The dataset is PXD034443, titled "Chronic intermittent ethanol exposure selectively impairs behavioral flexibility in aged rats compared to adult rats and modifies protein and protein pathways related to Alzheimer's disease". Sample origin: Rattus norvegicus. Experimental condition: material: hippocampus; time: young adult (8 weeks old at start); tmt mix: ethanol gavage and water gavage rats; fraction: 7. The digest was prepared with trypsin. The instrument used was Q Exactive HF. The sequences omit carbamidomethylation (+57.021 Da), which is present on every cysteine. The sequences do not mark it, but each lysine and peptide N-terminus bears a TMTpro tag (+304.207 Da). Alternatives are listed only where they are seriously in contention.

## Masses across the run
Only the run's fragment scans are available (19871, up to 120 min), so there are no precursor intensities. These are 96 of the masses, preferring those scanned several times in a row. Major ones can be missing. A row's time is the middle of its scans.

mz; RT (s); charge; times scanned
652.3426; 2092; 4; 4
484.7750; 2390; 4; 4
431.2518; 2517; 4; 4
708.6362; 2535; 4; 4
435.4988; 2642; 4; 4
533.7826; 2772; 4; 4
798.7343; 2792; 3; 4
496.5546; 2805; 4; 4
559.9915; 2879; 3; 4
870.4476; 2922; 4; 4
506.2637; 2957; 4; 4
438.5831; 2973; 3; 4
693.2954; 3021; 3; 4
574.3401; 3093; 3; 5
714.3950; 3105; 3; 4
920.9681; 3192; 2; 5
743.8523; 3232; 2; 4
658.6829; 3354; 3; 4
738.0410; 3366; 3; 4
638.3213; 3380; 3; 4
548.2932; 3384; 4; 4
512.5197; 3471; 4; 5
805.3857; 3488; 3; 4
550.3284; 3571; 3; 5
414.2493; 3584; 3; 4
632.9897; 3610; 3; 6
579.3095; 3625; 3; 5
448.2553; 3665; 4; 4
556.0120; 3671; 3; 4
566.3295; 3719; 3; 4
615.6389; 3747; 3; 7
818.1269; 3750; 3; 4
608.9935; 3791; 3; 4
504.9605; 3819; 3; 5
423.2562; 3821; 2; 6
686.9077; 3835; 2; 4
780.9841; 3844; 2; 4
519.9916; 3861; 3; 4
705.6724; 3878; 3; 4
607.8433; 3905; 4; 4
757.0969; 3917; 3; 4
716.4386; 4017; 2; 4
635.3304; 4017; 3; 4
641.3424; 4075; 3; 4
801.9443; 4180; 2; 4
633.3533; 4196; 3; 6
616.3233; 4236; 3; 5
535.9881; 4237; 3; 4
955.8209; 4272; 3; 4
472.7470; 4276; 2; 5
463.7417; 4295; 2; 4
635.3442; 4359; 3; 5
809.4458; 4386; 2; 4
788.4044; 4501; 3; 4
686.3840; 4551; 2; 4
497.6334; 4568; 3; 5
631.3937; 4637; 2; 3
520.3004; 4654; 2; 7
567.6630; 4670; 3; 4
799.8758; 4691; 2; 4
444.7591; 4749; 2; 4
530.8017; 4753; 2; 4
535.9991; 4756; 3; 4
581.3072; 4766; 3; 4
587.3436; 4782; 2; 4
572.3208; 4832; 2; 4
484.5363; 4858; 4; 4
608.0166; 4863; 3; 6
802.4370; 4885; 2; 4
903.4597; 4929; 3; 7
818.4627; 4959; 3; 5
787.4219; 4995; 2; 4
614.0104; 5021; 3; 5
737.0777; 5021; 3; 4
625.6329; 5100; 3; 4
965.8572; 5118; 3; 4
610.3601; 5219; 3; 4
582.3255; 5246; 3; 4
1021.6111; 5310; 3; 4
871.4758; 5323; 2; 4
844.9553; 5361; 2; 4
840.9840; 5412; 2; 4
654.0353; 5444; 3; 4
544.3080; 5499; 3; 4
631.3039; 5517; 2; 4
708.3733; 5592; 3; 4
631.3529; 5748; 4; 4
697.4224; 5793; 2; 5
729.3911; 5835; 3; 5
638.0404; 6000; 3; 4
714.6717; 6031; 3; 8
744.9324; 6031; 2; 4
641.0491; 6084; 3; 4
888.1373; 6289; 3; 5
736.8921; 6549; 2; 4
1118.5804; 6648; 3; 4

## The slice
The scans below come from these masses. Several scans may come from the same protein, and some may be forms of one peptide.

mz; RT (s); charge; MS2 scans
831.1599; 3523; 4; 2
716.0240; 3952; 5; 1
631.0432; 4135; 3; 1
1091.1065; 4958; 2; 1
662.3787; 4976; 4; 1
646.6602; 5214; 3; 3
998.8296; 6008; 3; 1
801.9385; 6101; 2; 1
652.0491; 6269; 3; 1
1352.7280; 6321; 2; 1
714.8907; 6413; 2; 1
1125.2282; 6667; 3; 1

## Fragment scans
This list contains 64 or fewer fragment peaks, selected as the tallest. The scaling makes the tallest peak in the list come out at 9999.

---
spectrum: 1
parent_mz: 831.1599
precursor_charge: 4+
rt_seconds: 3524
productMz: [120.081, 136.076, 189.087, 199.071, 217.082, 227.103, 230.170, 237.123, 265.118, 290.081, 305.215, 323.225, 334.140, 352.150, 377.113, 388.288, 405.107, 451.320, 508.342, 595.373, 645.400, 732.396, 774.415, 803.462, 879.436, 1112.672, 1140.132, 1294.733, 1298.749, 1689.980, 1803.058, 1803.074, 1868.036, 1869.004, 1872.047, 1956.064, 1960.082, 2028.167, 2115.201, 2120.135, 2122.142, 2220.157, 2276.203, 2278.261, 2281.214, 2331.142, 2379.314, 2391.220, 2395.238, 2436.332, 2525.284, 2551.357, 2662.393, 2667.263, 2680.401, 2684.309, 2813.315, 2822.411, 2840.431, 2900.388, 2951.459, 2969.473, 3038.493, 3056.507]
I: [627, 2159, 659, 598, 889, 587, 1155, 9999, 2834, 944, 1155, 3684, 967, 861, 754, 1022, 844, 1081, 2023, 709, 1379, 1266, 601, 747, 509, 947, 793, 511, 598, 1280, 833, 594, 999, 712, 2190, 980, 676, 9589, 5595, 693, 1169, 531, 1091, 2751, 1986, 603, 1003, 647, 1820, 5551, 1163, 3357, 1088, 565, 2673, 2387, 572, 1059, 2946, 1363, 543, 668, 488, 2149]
Assigned peaks: no assignments
Likeliest peptide: unassigned

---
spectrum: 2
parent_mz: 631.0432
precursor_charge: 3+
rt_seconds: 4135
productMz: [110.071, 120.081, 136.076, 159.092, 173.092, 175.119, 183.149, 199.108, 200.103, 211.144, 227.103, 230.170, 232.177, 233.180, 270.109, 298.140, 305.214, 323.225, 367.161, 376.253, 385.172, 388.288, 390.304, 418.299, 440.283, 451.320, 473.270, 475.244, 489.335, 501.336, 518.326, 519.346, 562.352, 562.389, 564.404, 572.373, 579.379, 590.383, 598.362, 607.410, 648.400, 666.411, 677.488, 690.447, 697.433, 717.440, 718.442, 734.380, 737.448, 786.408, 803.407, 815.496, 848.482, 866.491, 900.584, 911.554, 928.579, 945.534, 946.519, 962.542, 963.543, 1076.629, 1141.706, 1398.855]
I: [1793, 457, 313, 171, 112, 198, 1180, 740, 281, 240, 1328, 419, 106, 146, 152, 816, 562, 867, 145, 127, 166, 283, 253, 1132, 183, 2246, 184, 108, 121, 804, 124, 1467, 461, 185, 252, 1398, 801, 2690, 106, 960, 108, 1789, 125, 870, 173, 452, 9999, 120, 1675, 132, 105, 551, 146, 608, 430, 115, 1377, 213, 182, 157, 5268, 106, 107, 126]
Assigned peaks: 451.320 -> y1 +K, 579.379 -> y2 +Q, 666.411 -> y3 +S, 737.448 -> y4 +A, 866.491 -> y5 +E, 963.543 -> y6 +P, 1076.629 -> y7 +L, 418.299 -> b1 +L, 519.346 -> b2 +T, 590.383 -> b3 +A, 718.442 -> b4 +Q, 815.496 -> b5 +P, 928.579 -> b6 +L, 562.352 -> y2-NH3, 648.400 -> y3-H2O, 848.482 -> y5-H2O, 945.534 -> y6-H2O, 946.519 -> y6-NH3, 473.270 -> y6-H2O 2+, 501.336 -> b2-H2O, 572.373 -> b3-H2O, 911.554 -> b6-NH3, 390.304 -> a1, 562.389 -> a3, 690.447 -> a4, 900.584 -> a6, 173.092 -> int(TA), 183.149 -> int(PL-CO), 199.108 -> int(PE-CO), 200.103 -> int(AQ), 211.144 -> int(PL), 227.103 -> int(PE), 298.140 -> int(PEA), 385.172 -> int(PEAS), 305.214 -> tag ion
Likeliest peptide: LTAQPLPEASQK
Probability: 0.99
Protein: Neural proliferation differentiation and control protein 1 (Npdc1, F7EWX9)

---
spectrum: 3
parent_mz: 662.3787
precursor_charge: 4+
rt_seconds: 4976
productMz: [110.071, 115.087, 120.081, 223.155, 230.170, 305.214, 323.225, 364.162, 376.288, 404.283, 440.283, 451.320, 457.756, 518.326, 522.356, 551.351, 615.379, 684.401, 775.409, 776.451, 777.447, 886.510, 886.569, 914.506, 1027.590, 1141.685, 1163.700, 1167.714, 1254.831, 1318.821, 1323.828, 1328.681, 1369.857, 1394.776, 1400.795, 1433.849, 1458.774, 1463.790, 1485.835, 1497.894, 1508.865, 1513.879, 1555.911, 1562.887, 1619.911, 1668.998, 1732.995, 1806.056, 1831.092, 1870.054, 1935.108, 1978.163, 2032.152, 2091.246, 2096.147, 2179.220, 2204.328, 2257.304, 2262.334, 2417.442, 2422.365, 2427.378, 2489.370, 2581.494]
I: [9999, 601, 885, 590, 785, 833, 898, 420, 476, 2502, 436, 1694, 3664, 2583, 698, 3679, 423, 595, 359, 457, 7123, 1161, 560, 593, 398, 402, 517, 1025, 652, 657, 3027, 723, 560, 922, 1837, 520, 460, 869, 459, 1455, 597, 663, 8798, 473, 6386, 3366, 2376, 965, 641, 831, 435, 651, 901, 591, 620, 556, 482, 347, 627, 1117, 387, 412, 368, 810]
Assigned peaks: 451.320 -> y1 +K, 522.356 -> y2 +A, 1318.821 -> y9, 1433.849 -> y10 +D, 1562.887 -> y11 +E, 1619.911 -> y12 +G, 1732.995 -> y13 +I, 1870.054 -> y14 +H, 2096.147 -> y16 +PE, 404.283 -> b1 +V, 551.351 -> b2 +F, 777.447 -> b4 +PE, 914.506 -> b5 +H, 457.756 -> b5 2+, 1027.590 -> b6 +I, 1328.681 -> b9 +GED, 886.569 -> y6-CH4SO, 1369.857 -> y10-CH4SO, 1555.911 -> y12-CH4SO, 1668.998 -> y13-CH4SO, 1806.056 -> y14-CH4SO, 1935.108 -> y15-CH4SO, 2032.152 -> y16-CH4SO, 2179.220 -> y17-CH4SO, 376.288 -> a1, 886.510 -> a5, 364.162 -> int(PEH), 110.071 -> imm. H, 120.081 -> imm. F, 305.214 -> tag ion
Likeliest peptide: VFPEHIGEDVLRPAM(+15.99)LAK
Probability: 0.99
Protein: KIF-binding protein (Kifbp, Q4G074)

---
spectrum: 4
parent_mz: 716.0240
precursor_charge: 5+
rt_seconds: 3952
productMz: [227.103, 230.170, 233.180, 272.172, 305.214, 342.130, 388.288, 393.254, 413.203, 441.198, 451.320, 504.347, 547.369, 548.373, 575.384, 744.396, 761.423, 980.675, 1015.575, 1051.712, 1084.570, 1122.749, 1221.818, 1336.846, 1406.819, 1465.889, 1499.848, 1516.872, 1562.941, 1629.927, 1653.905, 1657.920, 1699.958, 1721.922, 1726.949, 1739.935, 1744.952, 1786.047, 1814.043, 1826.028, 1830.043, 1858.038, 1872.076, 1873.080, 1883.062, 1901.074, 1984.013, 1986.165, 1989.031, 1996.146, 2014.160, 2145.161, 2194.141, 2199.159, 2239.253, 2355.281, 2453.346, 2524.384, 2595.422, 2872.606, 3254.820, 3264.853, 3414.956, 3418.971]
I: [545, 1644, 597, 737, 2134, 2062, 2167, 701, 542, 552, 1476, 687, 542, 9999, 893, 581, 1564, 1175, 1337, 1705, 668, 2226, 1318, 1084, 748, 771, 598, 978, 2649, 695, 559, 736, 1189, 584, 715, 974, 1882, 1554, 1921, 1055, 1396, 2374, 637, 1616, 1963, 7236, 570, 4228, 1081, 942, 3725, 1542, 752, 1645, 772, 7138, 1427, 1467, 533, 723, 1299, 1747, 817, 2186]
Assigned peaks: 451.320 -> y1 +K, 548.373 -> y2 +P, 980.675 -> y3 +K, 1051.712 -> y4 +A, 1122.749 -> y5 +A, 1221.818 -> y6 +V, 1336.846 -> y7 +D, 1465.889 -> y8 +E, 1562.941 -> y9 +P, 761.423 -> b5, 1084.570 -> b8 +PPE, 1516.872 -> b9 +K, 1814.043 -> b12 +PSL, 1901.074 -> b13 +S, 2014.160 -> b14 +L, 2355.281 -> b17 +PED, 744.396 -> b5-NH3, 1499.848 -> b9-NH3, 1883.062 -> b13-H2O, 1996.146 -> b14-H2O, 1786.047 -> a12, 1873.080 -> a13, 1986.165 -> a14, 227.103 -> int(PE), 342.130 -> int(PED), 441.198 -> int(PEDV), 504.347 -> int(AK), 575.384 -> int(AAK), 305.214 -> tag ion
Likeliest peptide: GEGGRPPEKPSLSLPEDVAAKPK
Probability: 0.99
Protein: F-actin monooxygenase (Mical3, A0A8I6A4K7)

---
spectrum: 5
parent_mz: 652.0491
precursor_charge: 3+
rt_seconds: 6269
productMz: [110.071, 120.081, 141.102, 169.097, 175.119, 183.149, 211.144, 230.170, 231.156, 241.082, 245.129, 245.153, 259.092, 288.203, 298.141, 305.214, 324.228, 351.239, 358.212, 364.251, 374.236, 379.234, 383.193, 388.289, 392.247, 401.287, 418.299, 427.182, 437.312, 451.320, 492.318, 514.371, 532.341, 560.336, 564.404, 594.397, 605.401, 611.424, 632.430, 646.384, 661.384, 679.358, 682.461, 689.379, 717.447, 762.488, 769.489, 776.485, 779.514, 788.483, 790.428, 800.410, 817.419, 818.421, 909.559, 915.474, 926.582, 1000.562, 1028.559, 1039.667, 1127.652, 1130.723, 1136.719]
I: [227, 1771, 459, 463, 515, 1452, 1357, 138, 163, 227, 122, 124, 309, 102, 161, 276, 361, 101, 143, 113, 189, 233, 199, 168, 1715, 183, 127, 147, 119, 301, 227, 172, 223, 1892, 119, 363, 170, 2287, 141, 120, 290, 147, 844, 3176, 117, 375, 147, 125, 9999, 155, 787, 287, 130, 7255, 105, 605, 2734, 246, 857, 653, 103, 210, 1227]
Assigned peaks: 175.119 -> y1 +R, 288.203 -> y2 +L, 401.287 -> y3 +L, 514.371 -> y4 +L, 611.424 -> y5 +P, 682.461 -> y6 +A, 779.514 -> y7 +P, 926.582 -> y8 +F, 1039.667 -> y9 +L, 1136.719 -> y10 +P, 392.247 -> b1 +S, 560.336 -> b3 +PA, 689.379 -> b4 +E, 818.421 -> b5 +E, 915.474 -> b6 +P, 1028.559 -> b7 +L, 594.397 -> y5-NH3, 762.488 -> y7-NH3, 909.559 -> y8-NH3, 800.410 -> b5-H2O, 364.251 -> a1, 532.341 -> a3, 661.384 -> a4, 790.428 -> a5, 1000.562 -> a7, 141.102 -> int(PA-CO), 169.097 -> int(PA), 183.149 -> int(PL-CO), 211.144 -> int(PL), 241.082 -> int(EE-H2O), 245.129 -> int(FP), 259.092 -> int(EE), 298.141 -> int(PAE), 324.228 -> int(PLL), 358.212 -> int(PLF), 379.234 -> int(PAPL), 427.182 -> int(PAEE), 437.312 -> int(PLLL), 492.318 -> int(PAPLL), 605.401 -> int(PAPLLL), 120.081 -> imm. F, 305.214 -> tag ion
Likeliest peptide: SPAEEPLFPAPLLLR
Probability: 0.99
Protein: F-actin monooxygenase (Mical3, A0A8I6A4K7)

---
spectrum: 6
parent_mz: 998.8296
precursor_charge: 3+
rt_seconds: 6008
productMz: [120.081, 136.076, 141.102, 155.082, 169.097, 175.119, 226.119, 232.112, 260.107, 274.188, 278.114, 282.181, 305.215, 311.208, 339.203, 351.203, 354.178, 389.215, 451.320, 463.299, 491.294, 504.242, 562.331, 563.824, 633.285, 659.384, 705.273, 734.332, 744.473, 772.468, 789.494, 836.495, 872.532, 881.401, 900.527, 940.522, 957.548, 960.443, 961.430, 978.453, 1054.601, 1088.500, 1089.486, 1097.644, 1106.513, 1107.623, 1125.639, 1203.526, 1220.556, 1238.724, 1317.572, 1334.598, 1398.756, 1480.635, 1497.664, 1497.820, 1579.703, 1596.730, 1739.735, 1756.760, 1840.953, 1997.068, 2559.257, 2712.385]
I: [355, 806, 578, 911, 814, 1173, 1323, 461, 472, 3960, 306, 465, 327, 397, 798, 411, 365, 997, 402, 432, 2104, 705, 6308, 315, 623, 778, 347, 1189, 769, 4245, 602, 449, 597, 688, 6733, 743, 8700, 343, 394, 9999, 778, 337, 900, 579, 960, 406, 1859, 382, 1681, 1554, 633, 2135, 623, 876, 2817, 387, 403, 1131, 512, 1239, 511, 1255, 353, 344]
Assigned peaks: 175.119 -> y1 +R, 274.188 -> y2 +V, 389.215 -> y3 +D, 504.242 -> y4 +D, 633.285 -> y5 +E, 734.332 -> y6 +T, 881.401 -> y7 +F, 978.453 -> y8 +P, 1106.513 -> y9 +Q, 1220.556 -> y10 +N, 1334.598 -> y11 +N, 1497.664 -> y12 +Y, 1596.730 -> y13 +V, 1756.760 -> y14 +C, 491.294 -> b1 +W, 562.331 -> b2 +A, 659.384 -> b3 +P, 772.468 -> b4 +L, 900.527 -> b5 +Q, 957.548 -> b6 +G, 1054.601 -> b7 +P, 1125.639 -> b8 +A, 1238.724 -> b9 +L, 1398.756 -> b10 +C, 1497.820 -> b11 +V, 960.443 -> y8-H2O, 961.430 -> y8-NH3, 1088.500 -> y9-H2O, 1089.486 -> y9-NH3, 1203.526 -> y10-NH3, 1317.572 -> y11-NH3, 1480.635 -> y12-NH3, 1579.703 -> y13-NH3, 1739.735 -> y14-NH3, 940.522 -> b6-NH3, 1107.623 -> b8-H2O, 463.299 -> a1, 744.473 -> a4, 872.532 -> a5, 1097.644 -> a8, 141.102 -> int(AP-CO), 155.082 -> int(GP), 169.097 -> int(AP), 226.119 -> int(QP), 232.112 -> int(CV-CO), 260.107 -> int(CV), 278.114 -> int(YN), 282.181 -> int(APL), 339.203 -> int(PLQ), 354.178 -> int(QGPA), 705.273 -> int(PFTEDD), 120.081 -> imm. F, 136.076 -> imm. Y, 305.215 -> tag ion
Likeliest peptide: WAPLQGPALCVYNNQPFTEDDVR
Probability: 0.99
Protein: Sacsin (Sacs, D4A1D3)

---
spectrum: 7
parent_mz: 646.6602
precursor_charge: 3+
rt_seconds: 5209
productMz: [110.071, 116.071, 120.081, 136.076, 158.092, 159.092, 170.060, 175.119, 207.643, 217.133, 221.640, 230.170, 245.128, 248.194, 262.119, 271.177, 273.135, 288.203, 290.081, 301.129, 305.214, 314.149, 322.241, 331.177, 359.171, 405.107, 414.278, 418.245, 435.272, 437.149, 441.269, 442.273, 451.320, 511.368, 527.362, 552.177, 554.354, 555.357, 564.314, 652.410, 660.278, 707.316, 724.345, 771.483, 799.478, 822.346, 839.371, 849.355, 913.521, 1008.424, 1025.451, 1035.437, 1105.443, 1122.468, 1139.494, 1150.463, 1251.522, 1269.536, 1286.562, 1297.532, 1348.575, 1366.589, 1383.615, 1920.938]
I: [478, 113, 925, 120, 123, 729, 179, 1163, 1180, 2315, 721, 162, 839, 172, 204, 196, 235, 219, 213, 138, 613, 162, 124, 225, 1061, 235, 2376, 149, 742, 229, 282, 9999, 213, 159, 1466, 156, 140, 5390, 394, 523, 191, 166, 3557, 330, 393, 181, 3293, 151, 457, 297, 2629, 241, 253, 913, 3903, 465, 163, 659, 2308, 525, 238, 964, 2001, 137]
Assigned peaks: 175.119 -> y1 +R, 288.203 -> y2 +I, 435.272 -> y3 +F, 564.314 -> y4 +E, 724.345 -> y5 +C, 839.371 -> y6 +D, 1025.451 -> y7 +W, 1139.494 -> y8 +N, 1286.562 -> y9 +F, 1383.615 -> y10 +P, 442.273 -> b1 +H, 221.640 -> b1 2+, 555.357 -> b2 +I, 652.410 -> b3 +P, 799.478 -> b4 +F, 913.521 -> b5 +N, 158.092 -> y1-NH3, 271.177 -> y2-NH3, 418.245 -> y3-NH3, 707.316 -> y5-NH3, 822.346 -> y6-NH3, 1008.424 -> y7-NH3, 1122.468 -> y8-NH3, 1269.536 -> y9-NH3, 1366.589 -> y10-NH3, 414.278 -> a1, 527.362 -> a2, 771.483 -> a4, 217.133 -> int(PF-CO), 245.128 -> int(PF), 262.119 -> int(FN), 273.135 -> int(NW-CO), 290.081 -> int(CE), 301.129 -> int(NW), 359.171 -> int(PFN), 405.107 -> int(DCE), 437.149 -> int(CEF), 552.177 -> int(DCEF), 660.278 -> int(PFNWD), 110.071 -> imm. H, 120.081 -> imm. F, 159.092 -> imm. W, 305.214 -> tag ion
Likeliest peptide: HIPFNWDCEFIR
Probability: 0.99
Protein: Electrogenic aspartate/glutamate antiporter SLC25A12, mitochondrial (Slc25a12, F1LX07)

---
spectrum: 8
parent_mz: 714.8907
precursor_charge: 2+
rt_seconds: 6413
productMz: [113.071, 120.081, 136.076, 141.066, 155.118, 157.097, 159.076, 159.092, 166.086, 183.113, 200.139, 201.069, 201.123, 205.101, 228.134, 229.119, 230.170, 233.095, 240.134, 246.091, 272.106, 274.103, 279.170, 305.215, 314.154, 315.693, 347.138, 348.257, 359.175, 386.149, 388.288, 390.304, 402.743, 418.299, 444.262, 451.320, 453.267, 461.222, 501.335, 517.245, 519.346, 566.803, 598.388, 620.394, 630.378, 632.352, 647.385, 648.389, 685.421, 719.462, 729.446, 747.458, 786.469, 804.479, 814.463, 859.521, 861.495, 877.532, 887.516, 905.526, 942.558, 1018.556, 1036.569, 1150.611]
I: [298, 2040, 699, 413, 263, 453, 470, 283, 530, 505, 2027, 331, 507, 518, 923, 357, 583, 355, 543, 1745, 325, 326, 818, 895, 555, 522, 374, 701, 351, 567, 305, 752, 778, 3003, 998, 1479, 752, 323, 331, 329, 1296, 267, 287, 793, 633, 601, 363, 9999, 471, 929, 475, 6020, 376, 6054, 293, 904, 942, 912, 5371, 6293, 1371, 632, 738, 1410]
Assigned peaks: 166.086 -> y1 +F, 279.170 -> y2 +L, 418.299 -> b1 +I, 519.346 -> b2 +T, 648.389 -> b3 +E, 747.458 -> b4 +V, 804.479 -> b5 +G, 905.526 -> b6 +T, 1036.569 -> b7 +M, 1150.611 -> b8 +N, 501.335 -> b2-H2O, 630.378 -> b3-H2O, 729.446 -> b4-H2O, 786.469 -> b5-H2O, 887.516 -> b6-H2O, 1018.556 -> b7-H2O, 390.304 -> a1, 620.394 -> a3, 719.462 -> a4, 877.532 -> a6, 141.066 -> int(GT-H2O), 157.097 -> int(VG), 159.076 -> int(GT), 200.139 -> int(NL-CO), 201.123 -> int(EV-CO), 205.101 -> int(TM-CO), 228.134 -> int(NL), 229.119 -> int(EV), 233.095 -> int(TM), 246.091 -> int(MN), 347.138 -> int(TMN), 359.175 -> int(MNL), 120.081 -> imm. F, 305.215 -> tag ion
Likeliest peptide: ITEVGTMNLF
Probability: 0.95
Protein: Branched-chain-amino-acid aminotransferase, cytosolic (Bcat1, P54690) (or a close relative)

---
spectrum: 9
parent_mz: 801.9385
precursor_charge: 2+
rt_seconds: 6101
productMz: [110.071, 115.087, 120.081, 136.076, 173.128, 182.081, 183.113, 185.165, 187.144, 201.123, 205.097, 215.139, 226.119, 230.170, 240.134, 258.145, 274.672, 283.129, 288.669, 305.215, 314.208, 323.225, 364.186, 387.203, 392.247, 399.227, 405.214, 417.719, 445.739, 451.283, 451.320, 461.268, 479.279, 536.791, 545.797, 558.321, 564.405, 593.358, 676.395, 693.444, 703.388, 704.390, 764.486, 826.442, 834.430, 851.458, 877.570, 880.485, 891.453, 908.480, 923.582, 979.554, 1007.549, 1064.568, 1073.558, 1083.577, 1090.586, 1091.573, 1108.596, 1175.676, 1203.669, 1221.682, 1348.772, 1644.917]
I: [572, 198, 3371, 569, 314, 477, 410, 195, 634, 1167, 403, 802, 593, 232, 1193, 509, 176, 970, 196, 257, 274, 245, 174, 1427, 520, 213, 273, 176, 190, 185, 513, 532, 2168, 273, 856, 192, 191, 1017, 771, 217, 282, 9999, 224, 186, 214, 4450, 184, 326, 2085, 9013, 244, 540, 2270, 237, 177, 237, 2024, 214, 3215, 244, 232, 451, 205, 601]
Assigned peaks: 182.081 -> y1 +Y, 283.129 -> y2 +T, 392.247 -> b1 +S, 479.279 -> b2 +S, 704.390 -> b4 +PQ, 851.458 -> b5 +F, 908.480 -> b6 +G, 1007.549 -> b7 +V, 1108.596 -> b8 +T, 1221.682 -> b9 +L, 364.186 -> y3-H2O, 461.268 -> b2-H2O, 558.321 -> b3-H2O, 834.430 -> b5-NH3, 891.453 -> b6-NH3, 1090.586 -> b8-H2O, 1091.573 -> b8-NH3, 1203.669 -> b9-H2O, 451.283 -> a2, 676.395 -> a4, 880.485 -> a6, 979.554 -> a7, 173.128 -> int(VT-CO), 183.113 -> int(VT-H2O), 187.144 -> int(TL-CO), 201.123 -> int(VT), 205.097 -> int(FG), 215.139 -> int(TL), 226.119 -> int(PQ), 240.134 -> int(GVT-H2O), 258.145 -> int(GVT), 314.208 -> int(VTL), 405.214 -> int(FGVT), 120.081 -> imm. F, 136.076 -> imm. Y, 305.215 -> tag ion
Likeliest peptide: SSPQFGVTLVTY
Probability: 0.99
Protein: Electrogenic aspartate/glutamate antiporter SLC25A12, mitochondrial (Slc25a12, F1LX07)

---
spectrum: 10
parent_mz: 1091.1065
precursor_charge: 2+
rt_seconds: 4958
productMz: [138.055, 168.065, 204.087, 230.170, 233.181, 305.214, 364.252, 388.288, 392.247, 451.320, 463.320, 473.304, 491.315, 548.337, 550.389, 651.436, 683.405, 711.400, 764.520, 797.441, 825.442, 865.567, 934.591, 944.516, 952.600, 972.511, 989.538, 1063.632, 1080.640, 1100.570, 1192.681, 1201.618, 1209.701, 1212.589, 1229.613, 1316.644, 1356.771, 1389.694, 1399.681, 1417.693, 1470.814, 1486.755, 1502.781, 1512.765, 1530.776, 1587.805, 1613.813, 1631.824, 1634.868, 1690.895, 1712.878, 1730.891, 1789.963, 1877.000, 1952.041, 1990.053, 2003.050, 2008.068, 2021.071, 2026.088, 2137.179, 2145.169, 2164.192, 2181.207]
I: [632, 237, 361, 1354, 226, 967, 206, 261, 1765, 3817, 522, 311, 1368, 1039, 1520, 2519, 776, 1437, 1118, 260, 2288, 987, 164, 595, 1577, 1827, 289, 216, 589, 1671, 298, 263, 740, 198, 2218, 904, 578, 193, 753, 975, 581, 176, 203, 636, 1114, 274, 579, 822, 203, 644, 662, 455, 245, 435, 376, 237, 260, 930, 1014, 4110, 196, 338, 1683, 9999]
Assigned peaks: 451.320 -> y1 +K, 550.389 -> y2 +V, 651.436 -> y3 +T, 764.520 -> y4 +L, 865.567 -> y5 +T, 952.600 -> y6 +S, 1209.701 -> y8 +QE, 1356.771 -> y9 +F, 1470.814 -> y10 +N, 1690.895 -> y12 +GY, 1789.963 -> y13 +V, 392.247 -> b1 +S, 491.315 -> b2 +V, 548.337 -> b3 +G, 711.400 -> b4 +Y, 825.442 -> b5 +N, 972.511 -> b6 +F, 1100.570 -> b7 +Q, 1229.613 -> b8 +E, 1316.644 -> b9 +S, 1417.693 -> b10 +T, 1530.776 -> b11 +L, 1631.824 -> b12 +T, 1730.891 -> b13 +V, 934.591 -> y6-H2O, 1063.632 -> y7-H2O, 1192.681 -> y8-NH3, 473.304 -> b2-H2O, 1212.589 -> b8-NH3, 1399.681 -> b10-H2O, 1512.765 -> b11-H2O, 1613.813 -> b12-H2O, 1712.878 -> b13-H2O, 364.252 -> a1, 463.320 -> a2, 683.405 -> a4, 944.516 -> a6, 1201.618 -> a8, 1389.694 -> a10, 1502.781 -> a11, 2181.207 -> precursor, 305.214 -> tag ion
Likeliest peptide: SVGYNFQESTLTVK
Probability: 0.99
Protein: Synaptotagmin-7 (Syt7, Q62747)

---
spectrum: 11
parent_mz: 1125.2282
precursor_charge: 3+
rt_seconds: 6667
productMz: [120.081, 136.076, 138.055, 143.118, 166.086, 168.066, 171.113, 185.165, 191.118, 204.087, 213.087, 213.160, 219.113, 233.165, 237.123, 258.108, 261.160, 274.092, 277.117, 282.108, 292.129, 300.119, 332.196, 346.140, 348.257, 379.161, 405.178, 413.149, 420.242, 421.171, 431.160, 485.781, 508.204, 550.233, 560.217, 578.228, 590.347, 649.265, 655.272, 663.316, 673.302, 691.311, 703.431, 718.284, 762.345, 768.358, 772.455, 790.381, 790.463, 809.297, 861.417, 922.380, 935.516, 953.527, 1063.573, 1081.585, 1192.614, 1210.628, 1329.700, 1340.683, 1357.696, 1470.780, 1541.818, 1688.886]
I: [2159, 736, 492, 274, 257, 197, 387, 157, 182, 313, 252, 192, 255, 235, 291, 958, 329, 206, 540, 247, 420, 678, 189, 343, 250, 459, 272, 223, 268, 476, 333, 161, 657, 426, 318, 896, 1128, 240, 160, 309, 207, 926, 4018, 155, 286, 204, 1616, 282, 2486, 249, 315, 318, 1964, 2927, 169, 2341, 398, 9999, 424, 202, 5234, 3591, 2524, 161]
Assigned peaks: 166.086 -> y1 +F, 237.123 -> y2 +A, 420.242 -> b1 +D, 590.347 -> b3 +GL, 703.431 -> b4 +I, 790.463 -> b5 +S, 953.527 -> b6 +Y, 1081.585 -> b7 +Q, 1210.628 -> b8 +E, 1357.696 -> b9 +F, 1470.780 -> b10 +L, 1541.818 -> b11 +A, 1688.886 -> b12 +F, 219.113 -> y2-H2O, 772.455 -> b5-H2O, 935.516 -> b6-H2O, 1063.573 -> b7-H2O, 1192.614 -> b8-H2O, 1329.700 -> a9, 143.118 -> int(GL-CO), 171.113 -> int(GL), 185.165 -> int(VL-CO), 213.087 -> int(PD), 213.160 -> int(VL), 233.165 -> int(FL-CO), 258.108 -> int(QE), 261.160 -> int(FL), 277.117 -> int(EF), 282.108 -> int(PDS-H2O), 292.129 -> int(YQ), 300.119 -> int(PDS), 332.196 -> int(FLA), 379.161 -> int(SYQ), 405.178 -> int(QEF), 421.171 -> int(YQE), 431.160 -> int(PDSM), 508.204 -> int(SYQE), 578.228 -> int(PDSMF), 691.311 -> int(PDSMFI), 120.081 -> imm. F, 136.076 -> imm. Y
Likeliest peptide: DGLISYQEFLAFESVLCAPDSMFIVAF
Probability: 0.99
Protein: Electrogenic aspartate/glutamate antiporter SLC25A12, mitochondrial (Slc25a12, F1LX07)

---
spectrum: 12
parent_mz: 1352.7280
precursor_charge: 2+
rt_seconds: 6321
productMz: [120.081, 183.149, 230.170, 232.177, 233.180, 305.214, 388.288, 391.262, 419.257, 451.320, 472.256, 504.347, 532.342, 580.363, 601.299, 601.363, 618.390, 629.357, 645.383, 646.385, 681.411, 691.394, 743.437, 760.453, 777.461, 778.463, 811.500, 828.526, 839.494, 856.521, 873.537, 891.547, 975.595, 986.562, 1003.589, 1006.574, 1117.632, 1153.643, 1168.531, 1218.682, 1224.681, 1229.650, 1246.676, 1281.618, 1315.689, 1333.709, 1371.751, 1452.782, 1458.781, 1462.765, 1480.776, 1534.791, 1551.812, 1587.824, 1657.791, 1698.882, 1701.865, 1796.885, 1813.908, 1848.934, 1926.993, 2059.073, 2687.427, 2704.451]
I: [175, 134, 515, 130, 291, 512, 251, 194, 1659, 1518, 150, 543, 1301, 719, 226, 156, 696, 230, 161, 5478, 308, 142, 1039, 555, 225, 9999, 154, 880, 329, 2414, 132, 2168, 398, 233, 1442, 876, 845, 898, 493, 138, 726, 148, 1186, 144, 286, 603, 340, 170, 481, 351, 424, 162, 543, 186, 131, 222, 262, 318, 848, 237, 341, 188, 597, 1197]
Assigned peaks: 451.320 -> y1 +K, 580.363 -> y2 +E, 681.411 -> y3 +T, 778.463 -> y4 +P, 891.547 -> y5 +I, 1006.574 -> y6 +D, 1153.643 -> y7 +F, 1224.681 -> y8 +A, 1371.751 -> y9 +F, 1458.781 -> y10 +S, 1587.824 -> y11 +E, 1701.865 -> y12 +N, 1848.934 -> y13 +F, 2059.073 -> y15 +PI, 419.257 -> b1 +N, 532.342 -> b2 +L, 646.385 -> b3 +N, 743.437 -> b4 +P, 856.521 -> b5 +I, 1003.589 -> b6 +F, 1117.632 -> b7 +N, 1246.676 -> b8 +E, 1333.709 -> b9 +S, 1480.776 -> b10 +F, 1551.812 -> b11 +A, 1698.882 -> b12 +F, 1813.908 -> b13 +D, 1926.993 -> b14 +I, 760.453 -> y4-H2O, 873.537 -> y5-H2O, 629.357 -> b3-NH3, 839.494 -> b5-NH3, 986.562 -> b6-NH3, 1229.650 -> b8-NH3, 1315.689 -> b9-H2O, 1462.765 -> b10-H2O, 1534.791 -> b11-NH3, 1796.885 -> b13-NH3, 391.262 -> a1, 504.347 -> a2, 618.390 -> a3, 828.526 -> a5, 975.595 -> a6, 1218.682 -> a8, 1452.782 -> a10, 2704.451 -> precursor, 472.256 -> int(NPIF), 601.299 -> int(PIFNE), 120.081 -> imm. F, 305.214 -> tag ion
Likeliest peptide: NLNPIFNESFAFDIPTEK
Probability: 0.99
Protein: Synaptotagmin-7 (Syt7, Q62747)

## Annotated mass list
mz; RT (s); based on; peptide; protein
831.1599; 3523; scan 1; no label; -
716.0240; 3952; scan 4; GEGGRPPEKPSLSLPEDVAAKPK; Mical3
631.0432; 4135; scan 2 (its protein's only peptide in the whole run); LTAQPLPEASQK; Npdc1 (rests on one peptide)
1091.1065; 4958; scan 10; SVGYNFQESTLTVK; Syt7
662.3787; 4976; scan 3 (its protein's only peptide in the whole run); VFPEHIGEDVLRPAM(+15.99)LAK; Kifbp (rests on one peptide)
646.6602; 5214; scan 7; HIPFNWDCEFIR; Slc25a12
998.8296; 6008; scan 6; WAPLQGPALCVYNNQPFTEDDVR; Sacs
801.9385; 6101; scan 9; SSPQFGVTLVTY; Slc25a12
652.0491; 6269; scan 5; SPAEEPLFPAPLLLR; Mical3
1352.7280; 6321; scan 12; NLNPIFNESFAFDIPTEK; Syt7
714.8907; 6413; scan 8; ITEVGTMNLF; Bcat1 (or a close relative)
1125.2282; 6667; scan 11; DGLISYQEFLAFESVLCAPDSMFIVAF; Slc25a12

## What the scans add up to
- Scans 4 and 5: 2 peptides of F-actin monooxygenase (Mical3, A0A8I6A4K7). These scans cover residues 1391-1405 and 1913-1935 of its 2200 residues.
- Scans 7, 9 and 11: 3 peptides of Electrogenic aspartate/glutamate antiporter SLC25A12, mitochondrial (Slc25a12, F1LX07). These scans cover residues 69-95, 123-134 and 586-597 of its 676 residues.
- Scans 10 and 12: 2 peptides of Synaptotagmin-7 (Syt7, Q62747). These scans cover residues 142-155 and 328-345 of its 403 residues.